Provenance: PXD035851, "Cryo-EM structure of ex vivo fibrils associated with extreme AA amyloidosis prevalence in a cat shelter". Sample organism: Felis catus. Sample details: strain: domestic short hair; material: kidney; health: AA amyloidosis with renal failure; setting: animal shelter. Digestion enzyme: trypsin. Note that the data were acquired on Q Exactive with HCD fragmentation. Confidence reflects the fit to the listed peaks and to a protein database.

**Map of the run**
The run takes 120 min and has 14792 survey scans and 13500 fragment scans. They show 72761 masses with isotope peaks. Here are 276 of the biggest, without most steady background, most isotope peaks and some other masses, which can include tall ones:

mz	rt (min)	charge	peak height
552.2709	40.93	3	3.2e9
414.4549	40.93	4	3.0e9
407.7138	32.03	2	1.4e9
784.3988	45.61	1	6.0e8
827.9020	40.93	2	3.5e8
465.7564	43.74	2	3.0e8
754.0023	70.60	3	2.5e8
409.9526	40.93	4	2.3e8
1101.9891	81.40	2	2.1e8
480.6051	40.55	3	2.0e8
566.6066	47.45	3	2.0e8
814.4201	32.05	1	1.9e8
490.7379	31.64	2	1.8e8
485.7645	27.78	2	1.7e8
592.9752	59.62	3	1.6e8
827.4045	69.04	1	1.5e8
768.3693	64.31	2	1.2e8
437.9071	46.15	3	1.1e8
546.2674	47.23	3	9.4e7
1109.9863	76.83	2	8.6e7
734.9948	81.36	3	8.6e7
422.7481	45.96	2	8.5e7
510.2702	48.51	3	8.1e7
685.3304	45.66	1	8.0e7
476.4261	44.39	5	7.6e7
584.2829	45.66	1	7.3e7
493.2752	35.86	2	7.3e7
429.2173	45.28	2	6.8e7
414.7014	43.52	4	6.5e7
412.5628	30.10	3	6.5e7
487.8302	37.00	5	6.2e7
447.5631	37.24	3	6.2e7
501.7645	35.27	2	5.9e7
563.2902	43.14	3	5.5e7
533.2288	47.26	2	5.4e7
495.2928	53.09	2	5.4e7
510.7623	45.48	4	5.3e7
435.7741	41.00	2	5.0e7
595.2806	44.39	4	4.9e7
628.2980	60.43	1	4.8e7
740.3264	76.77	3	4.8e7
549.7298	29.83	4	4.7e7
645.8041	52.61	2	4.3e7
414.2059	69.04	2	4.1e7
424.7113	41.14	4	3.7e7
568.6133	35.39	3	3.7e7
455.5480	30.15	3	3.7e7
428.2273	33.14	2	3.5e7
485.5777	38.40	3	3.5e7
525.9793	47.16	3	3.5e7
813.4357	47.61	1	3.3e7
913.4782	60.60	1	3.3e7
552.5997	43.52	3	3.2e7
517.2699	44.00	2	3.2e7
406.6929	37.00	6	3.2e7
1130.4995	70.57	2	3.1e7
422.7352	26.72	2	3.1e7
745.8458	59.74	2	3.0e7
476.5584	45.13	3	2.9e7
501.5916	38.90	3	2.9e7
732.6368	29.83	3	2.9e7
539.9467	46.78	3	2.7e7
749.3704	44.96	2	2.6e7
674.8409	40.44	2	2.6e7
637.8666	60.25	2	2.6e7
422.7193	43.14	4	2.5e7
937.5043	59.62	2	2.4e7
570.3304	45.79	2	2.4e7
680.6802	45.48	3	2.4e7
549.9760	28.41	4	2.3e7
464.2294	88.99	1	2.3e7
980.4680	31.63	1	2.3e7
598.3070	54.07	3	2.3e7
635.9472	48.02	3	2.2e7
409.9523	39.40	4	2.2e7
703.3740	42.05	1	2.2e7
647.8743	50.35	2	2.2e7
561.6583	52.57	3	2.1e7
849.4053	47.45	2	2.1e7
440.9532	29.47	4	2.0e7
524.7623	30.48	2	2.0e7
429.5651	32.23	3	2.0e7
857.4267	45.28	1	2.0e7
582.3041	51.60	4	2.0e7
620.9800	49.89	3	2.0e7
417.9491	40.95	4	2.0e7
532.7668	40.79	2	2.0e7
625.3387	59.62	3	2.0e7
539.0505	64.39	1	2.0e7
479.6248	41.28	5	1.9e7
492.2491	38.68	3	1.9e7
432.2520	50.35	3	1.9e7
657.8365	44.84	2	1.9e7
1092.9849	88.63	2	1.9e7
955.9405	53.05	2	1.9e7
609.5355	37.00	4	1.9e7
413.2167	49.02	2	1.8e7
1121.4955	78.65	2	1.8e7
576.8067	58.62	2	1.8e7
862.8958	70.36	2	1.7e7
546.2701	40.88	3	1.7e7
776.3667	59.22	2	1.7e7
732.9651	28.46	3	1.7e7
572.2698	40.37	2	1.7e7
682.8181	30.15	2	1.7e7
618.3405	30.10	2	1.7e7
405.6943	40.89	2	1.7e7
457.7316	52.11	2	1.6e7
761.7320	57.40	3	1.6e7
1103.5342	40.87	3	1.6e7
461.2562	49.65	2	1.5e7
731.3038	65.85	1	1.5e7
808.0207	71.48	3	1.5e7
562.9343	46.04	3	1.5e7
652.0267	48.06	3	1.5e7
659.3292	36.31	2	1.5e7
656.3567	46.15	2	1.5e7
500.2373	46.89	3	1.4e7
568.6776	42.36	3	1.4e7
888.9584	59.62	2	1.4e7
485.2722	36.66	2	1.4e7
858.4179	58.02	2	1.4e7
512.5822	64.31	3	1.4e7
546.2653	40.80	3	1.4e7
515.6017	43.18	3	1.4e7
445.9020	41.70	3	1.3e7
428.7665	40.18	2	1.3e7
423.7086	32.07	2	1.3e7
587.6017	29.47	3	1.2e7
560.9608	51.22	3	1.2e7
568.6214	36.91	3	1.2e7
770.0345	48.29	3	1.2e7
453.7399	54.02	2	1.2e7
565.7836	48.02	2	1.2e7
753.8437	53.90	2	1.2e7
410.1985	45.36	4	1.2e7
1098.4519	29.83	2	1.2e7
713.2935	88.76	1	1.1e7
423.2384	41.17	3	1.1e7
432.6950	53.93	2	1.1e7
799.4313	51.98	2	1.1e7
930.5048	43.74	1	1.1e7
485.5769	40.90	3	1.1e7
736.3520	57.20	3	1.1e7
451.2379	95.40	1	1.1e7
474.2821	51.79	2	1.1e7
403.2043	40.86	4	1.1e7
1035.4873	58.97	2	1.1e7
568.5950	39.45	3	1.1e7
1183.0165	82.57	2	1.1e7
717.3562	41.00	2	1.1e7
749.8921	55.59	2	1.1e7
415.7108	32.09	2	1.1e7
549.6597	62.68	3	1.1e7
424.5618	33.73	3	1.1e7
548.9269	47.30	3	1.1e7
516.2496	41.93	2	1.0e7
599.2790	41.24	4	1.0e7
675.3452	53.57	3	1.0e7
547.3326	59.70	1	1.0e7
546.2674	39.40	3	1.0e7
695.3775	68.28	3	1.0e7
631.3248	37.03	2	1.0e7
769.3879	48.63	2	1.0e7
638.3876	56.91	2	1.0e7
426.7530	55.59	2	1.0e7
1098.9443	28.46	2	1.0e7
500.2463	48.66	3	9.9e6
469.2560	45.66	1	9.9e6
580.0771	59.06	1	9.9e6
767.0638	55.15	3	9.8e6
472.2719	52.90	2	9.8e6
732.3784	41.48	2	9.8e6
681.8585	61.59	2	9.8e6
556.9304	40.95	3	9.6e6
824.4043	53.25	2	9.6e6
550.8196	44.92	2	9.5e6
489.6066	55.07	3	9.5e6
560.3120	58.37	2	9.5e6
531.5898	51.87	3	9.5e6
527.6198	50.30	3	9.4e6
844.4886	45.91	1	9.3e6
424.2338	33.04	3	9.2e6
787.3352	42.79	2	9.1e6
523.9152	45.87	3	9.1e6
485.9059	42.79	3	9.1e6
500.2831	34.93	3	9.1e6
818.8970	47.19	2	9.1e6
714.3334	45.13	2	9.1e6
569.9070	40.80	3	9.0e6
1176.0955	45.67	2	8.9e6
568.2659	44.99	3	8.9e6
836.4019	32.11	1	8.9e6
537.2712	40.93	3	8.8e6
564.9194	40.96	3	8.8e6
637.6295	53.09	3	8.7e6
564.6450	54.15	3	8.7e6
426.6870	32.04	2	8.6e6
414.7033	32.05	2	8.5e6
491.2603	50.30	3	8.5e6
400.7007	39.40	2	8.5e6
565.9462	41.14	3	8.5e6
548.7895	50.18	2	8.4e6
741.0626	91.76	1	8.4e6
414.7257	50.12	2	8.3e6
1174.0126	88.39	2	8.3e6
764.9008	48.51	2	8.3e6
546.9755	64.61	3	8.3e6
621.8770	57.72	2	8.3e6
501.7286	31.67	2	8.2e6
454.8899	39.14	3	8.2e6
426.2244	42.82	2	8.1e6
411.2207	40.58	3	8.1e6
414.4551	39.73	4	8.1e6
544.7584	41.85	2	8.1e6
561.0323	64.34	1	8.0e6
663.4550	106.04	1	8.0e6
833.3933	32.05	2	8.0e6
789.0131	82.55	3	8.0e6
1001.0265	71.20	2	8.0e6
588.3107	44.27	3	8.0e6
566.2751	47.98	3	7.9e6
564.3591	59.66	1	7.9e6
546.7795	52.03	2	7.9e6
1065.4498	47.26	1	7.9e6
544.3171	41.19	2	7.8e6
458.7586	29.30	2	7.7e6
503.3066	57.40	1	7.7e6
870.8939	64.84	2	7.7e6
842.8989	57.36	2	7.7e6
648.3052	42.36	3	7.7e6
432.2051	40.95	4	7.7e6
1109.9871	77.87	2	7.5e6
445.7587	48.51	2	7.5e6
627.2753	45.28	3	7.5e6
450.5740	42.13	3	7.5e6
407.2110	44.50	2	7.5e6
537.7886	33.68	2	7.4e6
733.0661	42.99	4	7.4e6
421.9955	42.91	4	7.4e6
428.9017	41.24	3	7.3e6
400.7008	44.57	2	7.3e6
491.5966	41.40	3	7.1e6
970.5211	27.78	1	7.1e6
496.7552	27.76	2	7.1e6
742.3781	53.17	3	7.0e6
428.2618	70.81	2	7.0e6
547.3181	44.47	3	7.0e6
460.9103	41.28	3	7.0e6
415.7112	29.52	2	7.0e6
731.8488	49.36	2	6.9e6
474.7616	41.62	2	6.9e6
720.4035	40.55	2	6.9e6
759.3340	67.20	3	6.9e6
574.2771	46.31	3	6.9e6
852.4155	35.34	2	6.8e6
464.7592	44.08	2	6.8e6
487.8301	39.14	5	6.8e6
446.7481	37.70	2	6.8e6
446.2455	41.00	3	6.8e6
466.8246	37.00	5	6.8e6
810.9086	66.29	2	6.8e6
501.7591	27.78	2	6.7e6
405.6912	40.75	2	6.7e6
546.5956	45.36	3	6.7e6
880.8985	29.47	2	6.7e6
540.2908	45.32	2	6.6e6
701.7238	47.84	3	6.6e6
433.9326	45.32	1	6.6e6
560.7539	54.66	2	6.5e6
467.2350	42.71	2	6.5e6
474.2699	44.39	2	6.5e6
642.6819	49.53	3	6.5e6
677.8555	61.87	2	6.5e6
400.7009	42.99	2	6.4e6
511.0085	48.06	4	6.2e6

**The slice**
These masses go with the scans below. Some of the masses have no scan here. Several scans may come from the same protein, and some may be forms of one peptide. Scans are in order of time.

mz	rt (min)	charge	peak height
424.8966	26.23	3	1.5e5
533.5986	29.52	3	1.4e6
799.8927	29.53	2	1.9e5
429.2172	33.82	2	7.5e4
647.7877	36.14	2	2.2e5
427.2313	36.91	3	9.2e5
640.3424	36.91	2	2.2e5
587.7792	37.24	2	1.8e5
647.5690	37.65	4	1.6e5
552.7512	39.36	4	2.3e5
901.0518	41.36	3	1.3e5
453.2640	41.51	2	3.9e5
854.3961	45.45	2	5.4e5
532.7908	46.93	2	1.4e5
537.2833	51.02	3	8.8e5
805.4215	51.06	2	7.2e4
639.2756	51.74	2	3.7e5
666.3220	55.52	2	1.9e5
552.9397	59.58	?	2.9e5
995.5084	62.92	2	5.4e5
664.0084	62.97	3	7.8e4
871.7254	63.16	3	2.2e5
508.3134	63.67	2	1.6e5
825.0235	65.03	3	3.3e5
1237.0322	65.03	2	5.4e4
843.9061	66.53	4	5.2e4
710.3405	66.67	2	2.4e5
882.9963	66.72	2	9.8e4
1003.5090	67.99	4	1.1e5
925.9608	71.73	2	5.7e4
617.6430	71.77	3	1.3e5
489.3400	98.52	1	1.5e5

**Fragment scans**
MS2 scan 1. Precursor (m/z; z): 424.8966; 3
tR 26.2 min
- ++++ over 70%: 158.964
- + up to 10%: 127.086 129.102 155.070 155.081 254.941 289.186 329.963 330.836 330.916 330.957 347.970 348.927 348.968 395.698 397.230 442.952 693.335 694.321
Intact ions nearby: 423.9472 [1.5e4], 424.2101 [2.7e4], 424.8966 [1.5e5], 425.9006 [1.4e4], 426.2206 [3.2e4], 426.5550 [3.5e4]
ID: none found

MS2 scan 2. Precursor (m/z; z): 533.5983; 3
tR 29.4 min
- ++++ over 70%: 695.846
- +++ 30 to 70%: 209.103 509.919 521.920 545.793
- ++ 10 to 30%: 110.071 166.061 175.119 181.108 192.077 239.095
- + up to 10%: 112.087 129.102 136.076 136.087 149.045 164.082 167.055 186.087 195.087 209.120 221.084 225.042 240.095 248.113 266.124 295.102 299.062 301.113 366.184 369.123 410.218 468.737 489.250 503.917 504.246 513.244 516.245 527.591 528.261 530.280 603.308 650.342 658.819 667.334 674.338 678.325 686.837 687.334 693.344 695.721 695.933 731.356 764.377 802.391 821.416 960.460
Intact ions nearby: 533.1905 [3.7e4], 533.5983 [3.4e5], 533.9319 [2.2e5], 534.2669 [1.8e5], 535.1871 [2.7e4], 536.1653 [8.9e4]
ID: AHGQDLGTAGSC[Carbamidomethyl]LRR (confidence 99%)
Protein: Collagen IV NC1 domain-containing protein (COL4A5, A0ABI7XRG3)
Matched peaks:
110.071 Imm-H
112.087 Imm-R-NH3
175.119 y1
181.108 a2
186.087 internal GQ
195.087 internal HG
209.103 b2
248.113 b3-H2O
266.124 b3
301.113 internal GQD
366.184 y6-NH3^2
410.218 y7^2
489.250 y9^2
509.919 y14^3
527.591 precursor-H2O^3
545.793 y10^2
603.308 y11^2
658.819 y12-NH3^2
667.334 y12^2
674.338 y5-NH3
686.837 y13-H2O^2
687.334 y13-NH3^2
695.846 y13^2
731.356 y6-NH3
764.377 y14^2
802.391 y7-NH3
960.460 y9-NH3

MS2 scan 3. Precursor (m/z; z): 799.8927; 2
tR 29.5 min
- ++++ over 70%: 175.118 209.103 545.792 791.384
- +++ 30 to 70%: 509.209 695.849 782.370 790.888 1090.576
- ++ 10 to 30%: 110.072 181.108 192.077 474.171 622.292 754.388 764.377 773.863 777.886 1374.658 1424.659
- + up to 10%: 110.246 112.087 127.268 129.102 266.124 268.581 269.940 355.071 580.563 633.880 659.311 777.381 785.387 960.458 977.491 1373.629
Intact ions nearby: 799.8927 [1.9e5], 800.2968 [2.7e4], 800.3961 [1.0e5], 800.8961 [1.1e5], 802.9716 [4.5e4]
The same neutral mass as scan 2, in a different charge state and at about the same time. Recurring here: scan 2's b2, b3, y1, y10^2, y13^2 and y14^2.
ID: AHGQDLGTAGSC[Carbamidomethyl]LRR (confidence 90%)
Protein: Collagen IV NC1 domain-containing protein (COL4A5, A0ABI7XRG3)
Matched peaks:
110.072 Imm-H
112.087 Imm-R-NH3
175.118 y1
181.108 a2
209.103 b2
266.124 b3
509.209 b5
545.792 y10^2
622.292 b6
695.849 y13^2
764.377 y14^2
790.888 precursor-H2O^2
791.384 precursor-NH3^2
960.458 y9-NH3
977.491 y9
1090.576 y10
1424.659 b14

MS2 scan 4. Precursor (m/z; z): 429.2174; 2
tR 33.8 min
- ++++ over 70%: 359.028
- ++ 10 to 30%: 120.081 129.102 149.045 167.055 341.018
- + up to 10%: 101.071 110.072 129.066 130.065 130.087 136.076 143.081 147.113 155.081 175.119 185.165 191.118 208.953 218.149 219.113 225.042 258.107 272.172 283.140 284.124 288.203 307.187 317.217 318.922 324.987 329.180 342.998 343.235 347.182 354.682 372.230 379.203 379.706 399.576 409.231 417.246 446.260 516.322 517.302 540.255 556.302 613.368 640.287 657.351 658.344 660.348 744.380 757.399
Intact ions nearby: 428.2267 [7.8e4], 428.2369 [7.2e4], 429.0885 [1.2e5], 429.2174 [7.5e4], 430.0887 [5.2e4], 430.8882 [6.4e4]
ID: [Acetyl]-ASTFHPR (confidence 90%)
Protein: PDZ domain-containing protein (PDZK1, A0ABI7ZKX1)
Matched peaks:
110.072 Imm-H
120.081 Imm-F
175.119 y1
272.172 y2
284.124 b3-H2O
329.180 y5^2
409.231 y3
556.302 y4
657.351 y5
744.380 y6

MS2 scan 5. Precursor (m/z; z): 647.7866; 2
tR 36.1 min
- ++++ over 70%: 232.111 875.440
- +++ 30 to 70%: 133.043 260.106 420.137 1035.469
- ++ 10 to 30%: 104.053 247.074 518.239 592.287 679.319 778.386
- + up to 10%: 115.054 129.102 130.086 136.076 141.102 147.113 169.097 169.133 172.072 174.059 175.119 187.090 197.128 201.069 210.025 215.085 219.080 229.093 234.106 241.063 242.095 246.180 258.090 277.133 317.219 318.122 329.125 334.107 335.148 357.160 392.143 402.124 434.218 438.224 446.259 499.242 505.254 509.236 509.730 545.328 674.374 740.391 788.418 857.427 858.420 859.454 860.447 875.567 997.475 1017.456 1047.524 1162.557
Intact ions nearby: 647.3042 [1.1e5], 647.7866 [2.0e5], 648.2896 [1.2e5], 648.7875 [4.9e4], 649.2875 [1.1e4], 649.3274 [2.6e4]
ID: C[Carbamidomethyl]VC[Carbamidomethyl]PVSSAVC[Carbamidomethyl]R (confidence 99%)
Protein: EGF-like domain-containing protein (EFEMP1, A0ABI7VR07)
Matched peaks:
133.043 a1
169.133 internal PV-CO
175.119 y1
197.128 internal PV
232.111 a2
242.095 b2-H2O
258.090 internal C[Carbamidomethyl]P
260.106 b2
318.122 y2-NH3
335.148 y2
357.160 internal VC[Carbamidomethyl]P
392.143 a3
402.124 b3-H2O
420.137 b3
434.218 y3
438.224 y8^2
505.254 y4
509.236 y9-H2O^2
509.730 y9-NH3^2
518.239 y9^2
592.287 y5
679.319 y6
778.386 y7
857.427 y8-H2O
858.420 y8-NH3
875.440 y8
1017.456 y9-H2O
1035.469 y9
Another precursor seems to contribute: MDSTANEVEAVK (2+, m/z 647.30): y1 147.113, y2 246.180, b2 247.074, y3 317.219, b3 334.107, y4 446.259, y5 545.328, y6 674.374, y7 788.418, y8 859.454, y10 1047.524, y11 1162.557

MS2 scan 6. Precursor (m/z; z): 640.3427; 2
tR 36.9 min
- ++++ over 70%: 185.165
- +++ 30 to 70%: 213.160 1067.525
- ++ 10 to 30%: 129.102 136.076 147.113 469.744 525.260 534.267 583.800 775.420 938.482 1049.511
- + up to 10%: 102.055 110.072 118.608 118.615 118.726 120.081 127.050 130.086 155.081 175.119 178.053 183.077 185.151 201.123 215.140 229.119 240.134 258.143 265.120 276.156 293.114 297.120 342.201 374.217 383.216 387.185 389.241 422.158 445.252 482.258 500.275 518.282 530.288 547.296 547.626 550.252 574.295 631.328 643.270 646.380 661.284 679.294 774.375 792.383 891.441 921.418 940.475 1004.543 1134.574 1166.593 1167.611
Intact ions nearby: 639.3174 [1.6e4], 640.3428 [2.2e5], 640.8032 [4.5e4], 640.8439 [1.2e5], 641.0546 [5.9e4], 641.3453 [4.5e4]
ID: IVEYEKELEK (confidence 99%)
Protein: ATP synthase peripheral stalk subunit d, mitochondrial (ATP5PD, A0ABI8AL43)
Matched peaks:
102.055 Imm-E
129.102 y1-H2O
130.086 y1-NH3
136.076 Imm-Y
147.113 y1
185.165 a2
201.123 internal VE-CO
213.160 b2
229.119 internal VE
258.143 y2-H2O
265.120 internal EY-CO
276.156 y2
293.114 internal EY
342.201 b3
387.185 internal EKE
389.241 y3
422.158 internal EYE
469.744 y7^2
500.275 y4-H2O
518.282 y4
525.260 y8-H2O^2
534.267 y8^2
550.252 internal EYEK
583.800 y9^2
646.380 y5
775.420 y6
891.441 b7
938.482 y7
1049.511 y8-H2O
1067.525 y8
1166.593 y9

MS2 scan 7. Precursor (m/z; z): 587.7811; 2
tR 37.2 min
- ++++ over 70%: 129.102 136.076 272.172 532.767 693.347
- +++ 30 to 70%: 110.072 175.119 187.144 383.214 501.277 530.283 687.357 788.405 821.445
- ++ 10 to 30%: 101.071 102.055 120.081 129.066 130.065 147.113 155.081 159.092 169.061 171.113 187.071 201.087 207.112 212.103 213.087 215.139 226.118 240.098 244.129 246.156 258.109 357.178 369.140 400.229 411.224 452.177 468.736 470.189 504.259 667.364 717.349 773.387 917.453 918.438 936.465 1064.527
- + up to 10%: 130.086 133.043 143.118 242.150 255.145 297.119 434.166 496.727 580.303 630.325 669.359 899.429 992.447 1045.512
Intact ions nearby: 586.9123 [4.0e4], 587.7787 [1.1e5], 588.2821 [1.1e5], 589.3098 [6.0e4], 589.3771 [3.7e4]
ID: EGAETWTQPR (confidence 99%)
Protein: PDZ domain-containing protein (PDZK1, A0ABI7ZKX1)
Matched peaks:
101.071 Imm-Q
102.055 a1
159.092 Imm-W
169.061 b2-H2O
175.119 y1
187.071 b2
240.098 b3-H2O
255.145 y2-NH3
258.109 b3
272.172 y2
369.140 b4-H2O
400.229 y3
470.189 b5-H2O
501.277 y4
687.357 y5
788.405 y6
899.429 y7-H2O
917.453 y7
1045.512 y9

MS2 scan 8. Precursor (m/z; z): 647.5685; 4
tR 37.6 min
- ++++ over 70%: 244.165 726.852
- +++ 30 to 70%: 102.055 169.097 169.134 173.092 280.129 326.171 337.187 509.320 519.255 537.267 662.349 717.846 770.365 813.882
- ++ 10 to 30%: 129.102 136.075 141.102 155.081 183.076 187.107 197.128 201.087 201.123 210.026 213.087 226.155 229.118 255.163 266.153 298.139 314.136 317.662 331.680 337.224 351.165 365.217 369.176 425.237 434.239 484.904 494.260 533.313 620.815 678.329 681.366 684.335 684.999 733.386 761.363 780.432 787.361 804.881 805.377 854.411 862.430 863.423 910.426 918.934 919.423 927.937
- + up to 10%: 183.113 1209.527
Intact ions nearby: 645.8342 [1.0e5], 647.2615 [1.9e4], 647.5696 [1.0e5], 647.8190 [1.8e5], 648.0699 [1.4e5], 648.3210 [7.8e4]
ID: EAPAPAPVEVSSPDTTEEVGDHKPK (confidence 99%)
Protein: PDZ domain-containing protein (PDZK1, A0ABI7ZKX1)
Matched peaks:
102.055 a1
129.102 y1-H2O
141.102 internal AP-CO
169.097 internal AP
169.134 internal PV-CO
173.092 a2
183.076 b2-H2O
187.107 internal VS
197.128 internal PV
201.087 b2
201.123 internal VE-CO
213.087 internal PD
226.155 y2-H2O
229.118 internal VE
244.165 y2
255.163 y4^2
280.129 b3-H2O
298.139 b3
314.136 internal PDT
326.171 internal PVE
337.187 internal APAP
351.165 b4-H2O
365.217 internal PAPV
369.176 b4
425.237 internal PVEV
434.239 internal PAPAP
484.904 y13^3
494.260 internal PAPVE
509.320 y4
519.255 b6-H2O
537.267 b6
620.815 y11^2
678.329 y12^2
681.366 y6
684.335 y19^3
717.846 y13-H2O^2
726.852 y13^2
733.386 b8
761.363 y14-H2O^2
770.365 y14^2
780.432 y7
804.881 y15-H2O^2
805.377 y15-NH3^2
813.882 y15^2
854.411 y16-H2O^2
862.430 b9
863.423 y16^2
918.934 y17-H2O^2
919.423 y17-NH3^2
927.937 y17^2

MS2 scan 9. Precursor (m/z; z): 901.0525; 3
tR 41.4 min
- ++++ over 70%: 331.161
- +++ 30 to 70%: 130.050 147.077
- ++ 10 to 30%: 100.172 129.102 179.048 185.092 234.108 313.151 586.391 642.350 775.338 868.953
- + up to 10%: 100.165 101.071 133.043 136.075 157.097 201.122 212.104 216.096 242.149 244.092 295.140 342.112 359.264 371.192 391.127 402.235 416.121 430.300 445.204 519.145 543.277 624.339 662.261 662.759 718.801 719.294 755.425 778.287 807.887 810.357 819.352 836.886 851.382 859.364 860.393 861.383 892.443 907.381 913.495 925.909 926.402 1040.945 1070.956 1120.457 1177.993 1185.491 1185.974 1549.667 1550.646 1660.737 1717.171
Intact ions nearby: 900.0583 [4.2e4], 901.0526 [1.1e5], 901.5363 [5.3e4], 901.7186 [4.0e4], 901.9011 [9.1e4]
ID: not identified

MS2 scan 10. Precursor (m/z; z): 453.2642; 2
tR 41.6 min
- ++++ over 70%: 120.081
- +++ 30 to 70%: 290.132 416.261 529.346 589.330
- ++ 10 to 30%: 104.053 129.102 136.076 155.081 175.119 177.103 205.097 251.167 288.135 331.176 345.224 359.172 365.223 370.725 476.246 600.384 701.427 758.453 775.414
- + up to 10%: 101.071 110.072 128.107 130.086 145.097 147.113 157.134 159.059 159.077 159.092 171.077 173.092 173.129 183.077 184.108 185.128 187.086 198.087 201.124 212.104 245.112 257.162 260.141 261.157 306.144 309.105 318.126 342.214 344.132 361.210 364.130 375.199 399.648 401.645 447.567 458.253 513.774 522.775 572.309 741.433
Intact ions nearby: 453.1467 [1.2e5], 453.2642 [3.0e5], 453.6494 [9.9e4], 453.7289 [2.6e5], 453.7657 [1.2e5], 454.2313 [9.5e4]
ID: FGTAIAAVR (confidence 99%)
Protein: VWFA domain-containing protein (ITGA1, A0ABI7XSL0)
Matched peaks:
120.081 Imm-F
145.097 internal TA-CO
155.081 internal TA-H2O
157.134 internal AI-CO
159.077 internal GT
173.092 internal TA
175.119 y1
177.103 a2
185.128 internal AI
187.086 b2-H2O
205.097 b2
257.162 y2-NH3
288.135 b3-H2O
306.144 b3
342.214 y7-H2O^2
345.224 y3
359.172 b4-H2O
370.725 y8-H2O^2
416.261 y4
529.346 y5
600.384 y6
701.427 y7
758.453 y8

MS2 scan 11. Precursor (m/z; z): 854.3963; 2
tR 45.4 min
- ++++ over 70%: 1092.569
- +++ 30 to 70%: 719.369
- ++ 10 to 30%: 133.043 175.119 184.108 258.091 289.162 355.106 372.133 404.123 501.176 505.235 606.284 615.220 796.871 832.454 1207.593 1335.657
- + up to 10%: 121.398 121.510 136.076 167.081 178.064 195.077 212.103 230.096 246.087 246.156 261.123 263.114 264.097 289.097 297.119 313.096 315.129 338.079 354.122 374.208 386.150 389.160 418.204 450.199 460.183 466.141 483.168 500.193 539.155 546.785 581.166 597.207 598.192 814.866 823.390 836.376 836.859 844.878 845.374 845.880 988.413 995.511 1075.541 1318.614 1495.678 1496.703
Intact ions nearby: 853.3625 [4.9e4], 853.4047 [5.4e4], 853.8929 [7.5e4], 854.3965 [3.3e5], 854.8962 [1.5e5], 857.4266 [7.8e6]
ID: NPC[Carbamidomethyl]QDPYILTSENR via the M+1 peak (confidence 99%)
Protein: EGF-like domain-containing protein (EFEMP1, A0ABI7VR07)
Matched peaks:
133.043 Imm-C(cam)
136.076 Imm-Y
175.119 y1
184.108 a2
195.077 b2-NH3
212.103 b2
230.096 internal PC[Carbamidomethyl]-CO
258.091 internal PC[Carbamidomethyl]
261.123 internal PY
289.097 internal C[Carbamidomethyl]Q
289.162 y2
354.122 b3-H2O
355.106 b3-NH3
372.133 b3
374.208 internal PYI
386.150 internal PC[Carbamidomethyl]Q
404.123 internal C[Carbamidomethyl]QD
418.204 y3
483.168 b4-NH3
500.193 b4
501.176 internal PC[Carbamidomethyl]QD
505.235 y4
546.785 y9^2
597.207 b5-H2O
598.192 b5-NH3
606.284 y5
615.220 b5
719.369 y6
796.871 y13^2
832.454 y7
845.374 precursor-NH3^2
845.880 precursor-NH3^2 iso1
988.413 b8
995.511 y8
1075.541 y9-NH3
1092.569 y9
1207.593 y10
1318.614 y11-NH3
1335.657 y11
1495.678 y12

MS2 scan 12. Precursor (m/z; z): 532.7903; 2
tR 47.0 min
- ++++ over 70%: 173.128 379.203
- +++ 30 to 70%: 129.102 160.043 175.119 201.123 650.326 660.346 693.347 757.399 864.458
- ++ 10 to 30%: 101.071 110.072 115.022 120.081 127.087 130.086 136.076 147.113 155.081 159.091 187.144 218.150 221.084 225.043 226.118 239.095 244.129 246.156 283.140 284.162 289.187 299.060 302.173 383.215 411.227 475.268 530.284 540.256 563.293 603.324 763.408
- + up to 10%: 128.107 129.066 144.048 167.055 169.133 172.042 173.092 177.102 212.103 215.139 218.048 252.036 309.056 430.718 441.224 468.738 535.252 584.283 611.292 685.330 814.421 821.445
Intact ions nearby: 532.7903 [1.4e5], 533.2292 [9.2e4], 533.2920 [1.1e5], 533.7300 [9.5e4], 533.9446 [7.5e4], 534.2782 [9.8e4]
ID: TVTISPFSGR (confidence 99%)
Protein: PNPLA domain-containing protein (PNPLA4, A0ABI7VWQ3)
Matched peaks:
120.081 Imm-F
173.128 a2
175.119 y1
201.123 b2
284.162 b3-H2O
302.173 b3
563.293 y5
650.326 y6
763.408 y7
864.458 y8

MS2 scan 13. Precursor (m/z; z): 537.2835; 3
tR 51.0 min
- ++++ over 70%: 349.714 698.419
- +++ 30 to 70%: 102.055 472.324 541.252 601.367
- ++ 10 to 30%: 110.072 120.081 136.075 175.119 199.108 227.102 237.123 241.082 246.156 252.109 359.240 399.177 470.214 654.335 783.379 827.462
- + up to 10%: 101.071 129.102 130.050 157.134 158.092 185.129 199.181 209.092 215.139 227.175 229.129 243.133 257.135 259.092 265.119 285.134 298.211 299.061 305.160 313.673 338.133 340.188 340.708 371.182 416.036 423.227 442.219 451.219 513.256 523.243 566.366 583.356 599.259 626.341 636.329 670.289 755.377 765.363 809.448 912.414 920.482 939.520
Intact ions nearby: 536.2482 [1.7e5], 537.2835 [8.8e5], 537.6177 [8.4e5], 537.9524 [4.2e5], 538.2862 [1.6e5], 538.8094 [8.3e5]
ID: GGHFAALEEPELLAR (confidence 99%)
Protein: Epoxide hydrolase N-terminal domain-containing protein (EPHX1, A0ABI7WRD4)
Matched peaks:
102.055 Imm-E
110.072 Imm-H
120.081 Imm-F
157.134 internal AL-CO
158.092 y1-NH3
175.119 y1
185.129 internal AL
199.108 internal EP-CO
199.181 internal LL-CO
209.092 internal EP-H2O
215.139 internal LE-CO
227.102 internal EP
227.175 internal LL
229.129 y2-NH3
241.082 internal EE-H2O
243.133 internal LE
246.156 y2
252.109 b3
259.092 internal EE
285.134 internal HF
298.211 internal LLA
340.188 internal PEL
340.708 y6-H2O^2
349.714 y6^2
359.240 y3
371.182 a4
399.177 b4
442.219 a5
470.214 b5
472.324 y4
513.256 a6
523.243 b6-H2O
541.252 b6
583.356 y5-H2O
601.367 y5
626.341 a7
636.329 b7-H2O
654.335 b7
698.419 y6
765.363 b8-H2O
783.379 b8
809.448 y7-H2O
827.462 y7
912.414 b9

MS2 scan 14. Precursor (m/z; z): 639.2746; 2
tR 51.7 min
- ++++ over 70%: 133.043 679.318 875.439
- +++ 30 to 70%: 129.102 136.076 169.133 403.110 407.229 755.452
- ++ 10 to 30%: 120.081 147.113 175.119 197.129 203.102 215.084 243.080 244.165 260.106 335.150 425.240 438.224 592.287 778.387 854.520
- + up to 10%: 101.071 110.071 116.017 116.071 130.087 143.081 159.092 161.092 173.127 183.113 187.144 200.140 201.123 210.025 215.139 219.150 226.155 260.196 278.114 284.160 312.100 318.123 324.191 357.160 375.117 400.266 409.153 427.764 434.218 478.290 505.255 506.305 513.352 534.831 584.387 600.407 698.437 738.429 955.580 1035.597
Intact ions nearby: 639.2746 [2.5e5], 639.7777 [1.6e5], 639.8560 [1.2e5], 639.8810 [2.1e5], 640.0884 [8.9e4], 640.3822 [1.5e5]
Against scan 5, this peptide measures about 17.02 Da lighter. Shared peaks include scan 5's y2, y3, y4, y5, y6, y7, y8 and y8^2. Moved by the same mass: that scan's b2 to 243.080, b3 to 403.110.
ID: C[Pyro-carbamidomethyl]VC[Carbamidomethyl]PVSSAVC[Carbamidomethyl]R (confidence 75%); or none of these (confidence 25%)
Protein: EGF-like domain-containing protein (EFEMP1, A0ABI7VR07), if the peptide is right
Matched peaks:
116.017 a1
133.043 Imm-C(cam)
175.119 y1
215.084 a2
243.080 b2
284.160 internal PVS
318.123 y2-NH3
335.150 y2
357.160 internal VC[Carbamidomethyl]P
375.117 a3
403.110 b3
434.218 y3
438.224 y8^2
505.255 y4
592.287 y5
679.318 y6
778.387 y7
875.439 y8

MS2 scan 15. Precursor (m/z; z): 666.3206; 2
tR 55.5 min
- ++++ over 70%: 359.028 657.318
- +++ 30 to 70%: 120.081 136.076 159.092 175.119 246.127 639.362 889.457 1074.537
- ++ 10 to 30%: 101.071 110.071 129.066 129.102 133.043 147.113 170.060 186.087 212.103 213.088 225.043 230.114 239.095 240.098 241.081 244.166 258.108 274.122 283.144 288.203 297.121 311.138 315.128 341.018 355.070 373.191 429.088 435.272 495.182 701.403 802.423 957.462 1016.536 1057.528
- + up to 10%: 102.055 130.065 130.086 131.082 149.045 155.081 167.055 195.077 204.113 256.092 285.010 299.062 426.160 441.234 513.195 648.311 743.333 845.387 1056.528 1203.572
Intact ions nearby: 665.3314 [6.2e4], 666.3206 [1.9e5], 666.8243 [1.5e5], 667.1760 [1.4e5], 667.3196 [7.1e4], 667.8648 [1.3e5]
ID: QEGQSYGFFLR (confidence 99%)
Protein: PDZ domain-containing protein (PDZK1, A0ABI7ZKX1)
Matched peaks:
101.071 a1
102.055 Imm-E
120.081 Imm-F
136.076 Imm-Y
175.119 y1
186.087 internal GQ
230.114 a2
240.098 b2-H2O
241.081 b2-NH3
258.108 b2
288.203 y2
297.121 b3-H2O
315.128 b3
426.160 b4-NH3
435.272 y3
513.195 b5-NH3
639.362 y5
657.318 precursor-H2O^2
802.423 y6
889.457 y7
1056.528 y9-H2O
1074.537 y9
1203.572 y10

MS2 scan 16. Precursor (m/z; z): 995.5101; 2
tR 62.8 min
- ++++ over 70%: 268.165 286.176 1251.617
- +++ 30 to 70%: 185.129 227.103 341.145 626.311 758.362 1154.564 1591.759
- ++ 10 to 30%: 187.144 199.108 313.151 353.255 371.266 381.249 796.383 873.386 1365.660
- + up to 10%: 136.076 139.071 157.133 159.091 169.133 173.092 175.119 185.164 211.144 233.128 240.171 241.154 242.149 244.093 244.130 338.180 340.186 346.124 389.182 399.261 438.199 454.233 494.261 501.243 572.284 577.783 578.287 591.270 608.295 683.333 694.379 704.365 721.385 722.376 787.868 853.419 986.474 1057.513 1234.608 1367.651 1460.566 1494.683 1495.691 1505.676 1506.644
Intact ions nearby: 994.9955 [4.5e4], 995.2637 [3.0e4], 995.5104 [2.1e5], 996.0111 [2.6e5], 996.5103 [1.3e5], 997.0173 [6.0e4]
ID: LATLPENPPAIDWAYYR (confidence 99%)
Protein: ATP synthase peripheral stalk subunit d, mitochondrial (ATP5PD, A0ABI8AL43)
Matched peaks:
136.076 Imm-Y
157.133 a2
159.091 Imm-W
173.092 internal AT
175.119 y1
185.129 b2
199.108 internal PE-CO
211.144 internal LP
227.103 internal PE
244.093 internal EN
268.165 b3-H2O
286.176 b3
338.180 y2
340.186 internal LPE
341.145 internal PEN
371.266 a4
381.249 b4-H2O
399.261 b4
438.199 internal PENP
454.233 internal LPEN
494.261 internal PPAID
501.243 y3
572.284 y4
577.783 y9^2
578.287 y9^2 iso1
626.311 y10^2
683.333 y11^2
721.385 b7-H2O
722.376 b7-NH3
758.362 y5
787.868 y13-NH3^2
796.383 y13^2
873.386 y6
986.474 y7
1057.513 y8
1154.564 y9
1251.617 y10
1365.660 y11
1591.759 y13

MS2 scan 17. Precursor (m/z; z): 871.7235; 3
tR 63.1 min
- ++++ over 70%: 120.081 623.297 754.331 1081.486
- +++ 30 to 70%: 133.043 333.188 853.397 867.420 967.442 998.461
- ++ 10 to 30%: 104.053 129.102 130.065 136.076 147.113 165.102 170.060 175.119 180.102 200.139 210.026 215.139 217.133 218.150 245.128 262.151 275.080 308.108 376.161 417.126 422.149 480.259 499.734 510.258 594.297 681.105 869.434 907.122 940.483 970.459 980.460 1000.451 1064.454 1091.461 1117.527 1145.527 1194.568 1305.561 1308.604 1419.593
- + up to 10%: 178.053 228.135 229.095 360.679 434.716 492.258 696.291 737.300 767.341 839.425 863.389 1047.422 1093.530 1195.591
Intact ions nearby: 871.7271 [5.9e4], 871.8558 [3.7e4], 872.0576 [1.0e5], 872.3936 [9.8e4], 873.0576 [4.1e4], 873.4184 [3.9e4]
ID: RFSTMPFMFC[Carbamidomethyl]NINNVC[Carbamidomethyl]NFASR (confidence 99%)
Protein: Collagen IV NC1 domain-containing protein (COL4A5, A0ABI7XRG3)
Matched peaks:
104.053 Imm-M
120.081 Imm-F
133.043 Imm-C(cam)
175.119 y1
200.139 internal NI-CO
228.135 internal NI
229.095 internal NN
245.128 y2-NH3
262.151 y2
275.080 internal C[Carbamidomethyl]N
308.108 internal FC[Carbamidomethyl]
333.188 y3
360.679 b6^2
422.149 internal FC[Carbamidomethyl]N
480.259 y4
492.258 b4
499.734 b8^2
594.297 y5
623.297 b5
737.300 y6-NH3
754.331 y6
839.425 a7
853.397 y7
867.420 b7
967.442 y8
970.459 a8
998.461 b8
1064.454 y9-NH3
1081.486 y9
1117.527 a9
1145.527 b9
1194.568 y10
1305.561 b10
1308.604 y11
1419.593 b11

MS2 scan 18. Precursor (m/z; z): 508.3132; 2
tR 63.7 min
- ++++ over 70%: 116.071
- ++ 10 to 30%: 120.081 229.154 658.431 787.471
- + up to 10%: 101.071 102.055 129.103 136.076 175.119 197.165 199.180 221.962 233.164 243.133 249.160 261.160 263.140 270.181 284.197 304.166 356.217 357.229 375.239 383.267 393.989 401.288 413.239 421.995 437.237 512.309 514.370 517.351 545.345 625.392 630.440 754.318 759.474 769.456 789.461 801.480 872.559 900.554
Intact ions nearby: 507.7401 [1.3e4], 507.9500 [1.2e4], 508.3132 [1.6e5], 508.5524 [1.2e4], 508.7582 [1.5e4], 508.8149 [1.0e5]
ID: KFVGLLELP (confidence 99%)
Protein: Epoxide hydrolase N-terminal domain-containing protein (EPHX1, A0ABI7WRD4)
Matched peaks:
102.055 Imm-E
116.071 y1
120.081 Imm-F
229.154 y2
243.133 internal LE
270.181 internal VGL
284.197 internal GLL
304.166 internal FVG
356.217 internal LLE
357.229 b3-H2O
375.239 b3
383.267 internal VGLL
413.239 internal GLLE
517.351 a5
545.345 b5
658.431 b6
759.474 a7
769.456 b7-H2O
787.471 b7
872.559 a8
900.554 b8

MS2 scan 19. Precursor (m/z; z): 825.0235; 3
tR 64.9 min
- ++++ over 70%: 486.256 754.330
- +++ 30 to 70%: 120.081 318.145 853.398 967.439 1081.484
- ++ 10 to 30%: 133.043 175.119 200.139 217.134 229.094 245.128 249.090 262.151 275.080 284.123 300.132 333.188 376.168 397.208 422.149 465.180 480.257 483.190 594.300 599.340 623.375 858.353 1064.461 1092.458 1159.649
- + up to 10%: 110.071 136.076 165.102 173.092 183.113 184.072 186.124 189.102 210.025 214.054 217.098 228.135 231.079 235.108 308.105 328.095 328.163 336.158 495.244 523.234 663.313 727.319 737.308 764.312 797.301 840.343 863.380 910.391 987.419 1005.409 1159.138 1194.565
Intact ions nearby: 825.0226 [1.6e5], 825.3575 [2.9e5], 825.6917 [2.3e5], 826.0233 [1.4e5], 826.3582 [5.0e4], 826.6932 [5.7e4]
Relative to scan 17, the neutral mass is about 140.10 Da lighter. Recurring here: that scan's y3, y4, y5, y6, y7, y8, y9 and y10. Moved by the same mass: scan 17's b5 to 483.190 (b4 here), b8 to 858.353 (b7 here).
ID: FSTM[Oxidation]PFMFC[Carbamidomethyl]NINNVC[Carbamidomethyl]NFASR (confidence 99%)
Protein: Collagen IV NC1 domain-containing protein (COL4A5, A0ABI7XRG3)
Matched peaks:
120.081 Imm-F
133.043 Imm-C(cam)
175.119 y1
200.139 internal NI-CO
217.098 b2-H2O
228.135 internal NI
229.094 internal NN
231.079 internal TM[Oxidation]-H2O
235.108 b2
245.128 y2-NH3
249.090 internal TM[Oxidation]
262.151 y2
275.080 internal C[Carbamidomethyl]N
308.105 internal FC[Carbamidomethyl]
318.145 b3-H2O
328.163 internal NNV
333.188 y3
336.158 b3
376.168 internal PFM
422.149 internal FC[Carbamidomethyl]N
465.180 b4-H2O
480.257 y4
483.190 b4
523.234 internal PFMF
594.300 y5
663.313 b6-CH4SO
737.308 y6-NH3
754.330 y6
840.343 b7-H2O
853.398 y7
858.353 b7
967.439 y8
987.419 b8-H2O
1064.461 y9-NH3
1081.484 y9
1194.565 y10

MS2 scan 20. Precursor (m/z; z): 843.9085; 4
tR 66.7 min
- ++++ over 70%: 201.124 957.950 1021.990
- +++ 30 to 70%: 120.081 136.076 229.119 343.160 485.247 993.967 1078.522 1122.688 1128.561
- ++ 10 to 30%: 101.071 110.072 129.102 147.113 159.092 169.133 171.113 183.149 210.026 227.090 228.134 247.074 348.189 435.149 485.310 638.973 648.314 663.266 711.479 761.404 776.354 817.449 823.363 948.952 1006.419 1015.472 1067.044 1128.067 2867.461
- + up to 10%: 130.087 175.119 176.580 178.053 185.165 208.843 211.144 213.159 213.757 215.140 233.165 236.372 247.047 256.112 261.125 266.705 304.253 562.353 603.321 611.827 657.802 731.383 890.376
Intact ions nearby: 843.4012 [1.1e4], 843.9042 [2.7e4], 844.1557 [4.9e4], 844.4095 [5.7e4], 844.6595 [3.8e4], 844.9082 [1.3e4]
ID: DLNLDGFDDIVIGAPLEDDHGGAVYIYHGSGK (confidence 90%)
Protein: VWFA domain-containing protein (ITGA1, A0ABI7XSL0)
Matched peaks:
110.072 Imm-H
120.081 Imm-F
129.102 y1-H2O
130.087 y1-NH3
136.076 Imm-Y
147.113 y1
171.113 internal IG
183.149 internal PL-CO
185.165 internal IV-CO
201.124 a2
211.144 internal PL
213.159 internal IV
228.134 internal LN
229.119 b2
343.160 b3
348.189 y4
435.149 internal DGFD
485.247 y5
638.973 y18^3
648.314 y6
761.404 y7
890.376 b8
948.952 y18-H2O^2
957.950 y18^2
1021.990 y20^2
1078.522 y21^2
1128.067 y22^2

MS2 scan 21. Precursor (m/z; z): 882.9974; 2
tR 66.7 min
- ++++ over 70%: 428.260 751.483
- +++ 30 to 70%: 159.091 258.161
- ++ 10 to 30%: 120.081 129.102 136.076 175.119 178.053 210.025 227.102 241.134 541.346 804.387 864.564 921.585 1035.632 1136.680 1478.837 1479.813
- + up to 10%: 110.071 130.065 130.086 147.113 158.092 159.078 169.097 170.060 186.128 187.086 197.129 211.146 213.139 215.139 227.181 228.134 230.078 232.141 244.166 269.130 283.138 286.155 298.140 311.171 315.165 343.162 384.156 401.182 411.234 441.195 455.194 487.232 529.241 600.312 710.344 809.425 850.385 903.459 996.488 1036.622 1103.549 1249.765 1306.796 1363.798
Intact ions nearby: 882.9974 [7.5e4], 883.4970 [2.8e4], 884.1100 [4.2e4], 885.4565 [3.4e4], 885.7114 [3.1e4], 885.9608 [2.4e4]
ID: WVDGGLTNGLPILPVGR via the M+1 peak (confidence 99%)
Protein: PNPLA domain-containing protein (PNPLA4, A0ABI7VWQ3)
Matched peaks:
158.092 y1-NH3
159.091 Imm-W
175.119 y1
197.129 internal PV
211.146 internal LP
215.139 internal LT
228.134 internal GGL
230.078 internal DGG
232.141 y2
258.161 a2
286.155 b2
343.162 internal DGGL
401.182 b3
411.234 y4-NH3
428.260 y4
541.346 y5
751.483 y7
864.564 y8
921.585 y9
996.488 b10-NH3
1035.632 y10
1136.680 y11
1249.765 y12
1306.796 y13
1363.798 y14
1478.837 y15

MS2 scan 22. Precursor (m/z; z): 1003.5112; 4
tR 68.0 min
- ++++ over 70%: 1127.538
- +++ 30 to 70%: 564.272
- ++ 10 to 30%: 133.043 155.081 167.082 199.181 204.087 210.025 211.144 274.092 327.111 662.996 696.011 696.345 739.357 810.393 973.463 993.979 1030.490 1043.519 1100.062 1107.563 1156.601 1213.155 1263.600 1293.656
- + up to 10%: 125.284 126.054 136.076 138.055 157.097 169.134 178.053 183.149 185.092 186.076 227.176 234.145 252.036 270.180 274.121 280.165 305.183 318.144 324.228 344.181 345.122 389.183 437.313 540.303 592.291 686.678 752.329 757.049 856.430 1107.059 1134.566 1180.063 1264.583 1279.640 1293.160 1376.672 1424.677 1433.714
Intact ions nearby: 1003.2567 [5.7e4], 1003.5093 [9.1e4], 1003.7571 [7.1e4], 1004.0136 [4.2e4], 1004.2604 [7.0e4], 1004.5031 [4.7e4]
ID: IIPLLTDPANHGLSEEHVFEVIC[Carbamidomethyl]PSIPGYAFSEAASK via the M+2 peak (confidence 90%)
Protein: Epoxide hydrolase N-terminal domain-containing protein (EPHX1, A0ABI7WRD4)
Matched peaks:
133.043 Imm-C(cam)
136.076 Imm-Y
155.081 internal PG
157.097 internal PS-CO
167.082 internal PS-H2O
183.149 internal IP-CO
185.092 internal PS
199.181 a2
211.144 internal IP
227.176 b2
234.145 y2
274.121 internal IC[Carbamidomethyl]
305.183 y3
318.144 internal PGY
324.228 b3
327.111 internal C[Carbamidomethyl]PS-H2O
345.122 internal C[Carbamidomethyl]PS
389.183 internal PGYA
437.313 b4
540.303 internal PLLTD
564.272 y11^2
592.291 y6
739.357 y7
810.393 y8
973.463 y9
1030.490 y10
1107.059 b20^2
1107.563 b20^2 iso1
1127.538 y11
1156.601 b21^2
1293.160 b23^2
1293.656 b23^2 iso1

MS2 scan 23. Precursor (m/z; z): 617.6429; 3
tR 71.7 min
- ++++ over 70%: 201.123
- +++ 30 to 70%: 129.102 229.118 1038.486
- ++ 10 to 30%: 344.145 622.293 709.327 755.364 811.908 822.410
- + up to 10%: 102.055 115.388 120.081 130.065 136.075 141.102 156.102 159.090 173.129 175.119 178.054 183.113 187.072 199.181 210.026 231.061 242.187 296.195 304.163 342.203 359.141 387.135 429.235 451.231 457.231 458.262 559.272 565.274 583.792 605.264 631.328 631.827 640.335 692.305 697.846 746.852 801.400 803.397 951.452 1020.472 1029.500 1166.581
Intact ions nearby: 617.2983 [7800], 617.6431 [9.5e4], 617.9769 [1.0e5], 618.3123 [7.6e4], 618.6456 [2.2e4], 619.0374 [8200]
ID: DLIDDLKSELSGNFER (confidence 99%)
Protein: Annexin (ANXA5, A0ABI7ZFW7)
Matched peaks:
102.055 Imm-E
120.081 Imm-F
175.119 y1
201.123 a2
229.118 b2
231.061 internal DD
242.187 internal LK
304.163 y2
342.203 b3
344.145 internal IDD
429.235 a4
451.231 y3
457.231 b4
458.262 internal LKSE
565.274 y4
583.792 y10^2
605.264 y5-NH3
622.293 y5
631.328 y11-H2O^2
631.827 y11-NH3^2
640.335 y11^2
692.305 y6-NH3
697.846 y12^2
709.327 y6
746.852 y13-NH3^2
755.364 y13^2
803.397 y14-NH3^2
811.908 y14^2
822.410 y7
951.452 y8
1020.472 y9-H2O
1029.500 b9
1038.486 y9
1166.581 y10

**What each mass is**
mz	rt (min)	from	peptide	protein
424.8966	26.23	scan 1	no label	-
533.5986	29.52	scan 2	AHGQDLGTAGSC[Carbamidomethyl]LRR	COL4A5
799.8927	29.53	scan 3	AHGQDLGTAGSC[Carbamidomethyl]LRR	COL4A5
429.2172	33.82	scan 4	[Acetyl]-ASTFHPR	PDZK1
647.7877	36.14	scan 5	C[Carbamidomethyl]VC[Carbamidomethyl]PVSSAVC[Carbamidomethyl]R	EFEMP1
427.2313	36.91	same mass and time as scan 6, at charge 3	IVEYEKELEK	ATP5PD
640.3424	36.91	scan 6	IVEYEKELEK	ATP5PD
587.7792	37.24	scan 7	EGAETWTQPR	PDZK1
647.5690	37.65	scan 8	EAPAPAPVEVSSPDTTEEVGDHKPK	PDZK1
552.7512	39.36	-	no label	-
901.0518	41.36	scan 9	no label	-
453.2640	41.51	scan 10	FGTAIAAVR	ITGA1
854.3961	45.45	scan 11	NPC[Carbamidomethyl]QDPYILTSENR via the M+1 peak	EFEMP1
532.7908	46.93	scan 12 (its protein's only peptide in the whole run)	TVTISPFSGR	PNPLA4 (rests on one peptide)
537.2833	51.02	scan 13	GGHFAALEEPELLAR	EPHX1
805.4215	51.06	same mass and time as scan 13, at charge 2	GGHFAALEEPELLAR	EPHX1
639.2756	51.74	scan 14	C[Pyro-carbamidomethyl]VC[Carbamidomethyl]PVSSAVC[Carbamidomethyl]R (uncertain)	EFEMP1, if the peptide is right
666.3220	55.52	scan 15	QEGQSYGFFLR	PDZK1
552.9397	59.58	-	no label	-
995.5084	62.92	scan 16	LATLPENPPAIDWAYYR	ATP5PD
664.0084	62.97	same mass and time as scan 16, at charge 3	LATLPENPPAIDWAYYR	ATP5PD
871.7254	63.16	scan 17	RFSTMPFMFC[Carbamidomethyl]NINNVC[Carbamidomethyl]NFASR	COL4A5
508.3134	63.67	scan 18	KFVGLLELP	EPHX1
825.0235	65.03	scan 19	FSTM[Oxidation]PFMFC[Carbamidomethyl]NINNVC[Carbamidomethyl]NFASR	COL4A5
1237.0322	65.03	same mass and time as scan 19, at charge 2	FSTM[Oxidation]PFMFC[Carbamidomethyl]NINNVC[Carbamidomethyl]NFASR	COL4A5
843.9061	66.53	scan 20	DLNLDGFDDIVIGAPLEDDHGGAVYIYHGSGK	ITGA1
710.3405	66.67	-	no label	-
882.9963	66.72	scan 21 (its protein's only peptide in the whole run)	WVDGGLTNGLPILPVGR via the M+1 peak	PNPLA4 (rests on one peptide)
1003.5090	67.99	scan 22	IIPLLTDPANHGLSEEHVFEVIC[Carbamidomethyl]PSIPGYAFSEAASK via the M+2 peak	EPHX1
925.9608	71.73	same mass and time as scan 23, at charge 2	DLIDDLKSELSGNFER	ANXA5
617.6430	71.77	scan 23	DLIDDLKSELSGNFER	ANXA5
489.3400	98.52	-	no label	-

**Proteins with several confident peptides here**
- Scans 2, 3, 17 and 19: 3 peptides of Collagen IV NC1 domain-containing protein (COL4A5, A0ABI7XRG3). These scans cover residues 1504-1538 of its 1691 residues.
- Scans 4, 7, 8 and 15: 4 peptides of PDZ domain-containing protein (PDZK1, A0ABI7ZKX1). These scans cover residues 77-83, 90-100, 200-209 and 426-450 of its 592 residues.
- Scans 5 and 11: 2 peptides of EGF-like domain-containing protein (EFEMP1, A0ABI7VR07). These scans cover residues 374-398 of its 504 residues. Scan 14 may belong here too.
- Scans 6 and 16: 2 peptides of ATP synthase peripheral stalk subunit d, mitochondrial (ATP5PD, A0ABI8AL43). These scans cover residues 72-88 and 142-151 of its 191 residues.
- Scans 10 and 20: 2 peptides of VWFA domain-containing protein (ITGA1, A0ABI7XSL0). These scans cover residues 581-621 of its 1190 residues.
- Scans 12 and 21: 2 peptides of PNPLA domain-containing protein (PNPLA4, A0ABI7VWQ3). These scans cover residues 198-224 of its 290 residues.
- Scans 13, 18 and 22: 3 peptides of Epoxide hydrolase N-terminal domain-containing protein (EPHX1, A0ABI7WRD4). These scans cover residues 436-472, 701-715 and 719-727 of its 727 residues.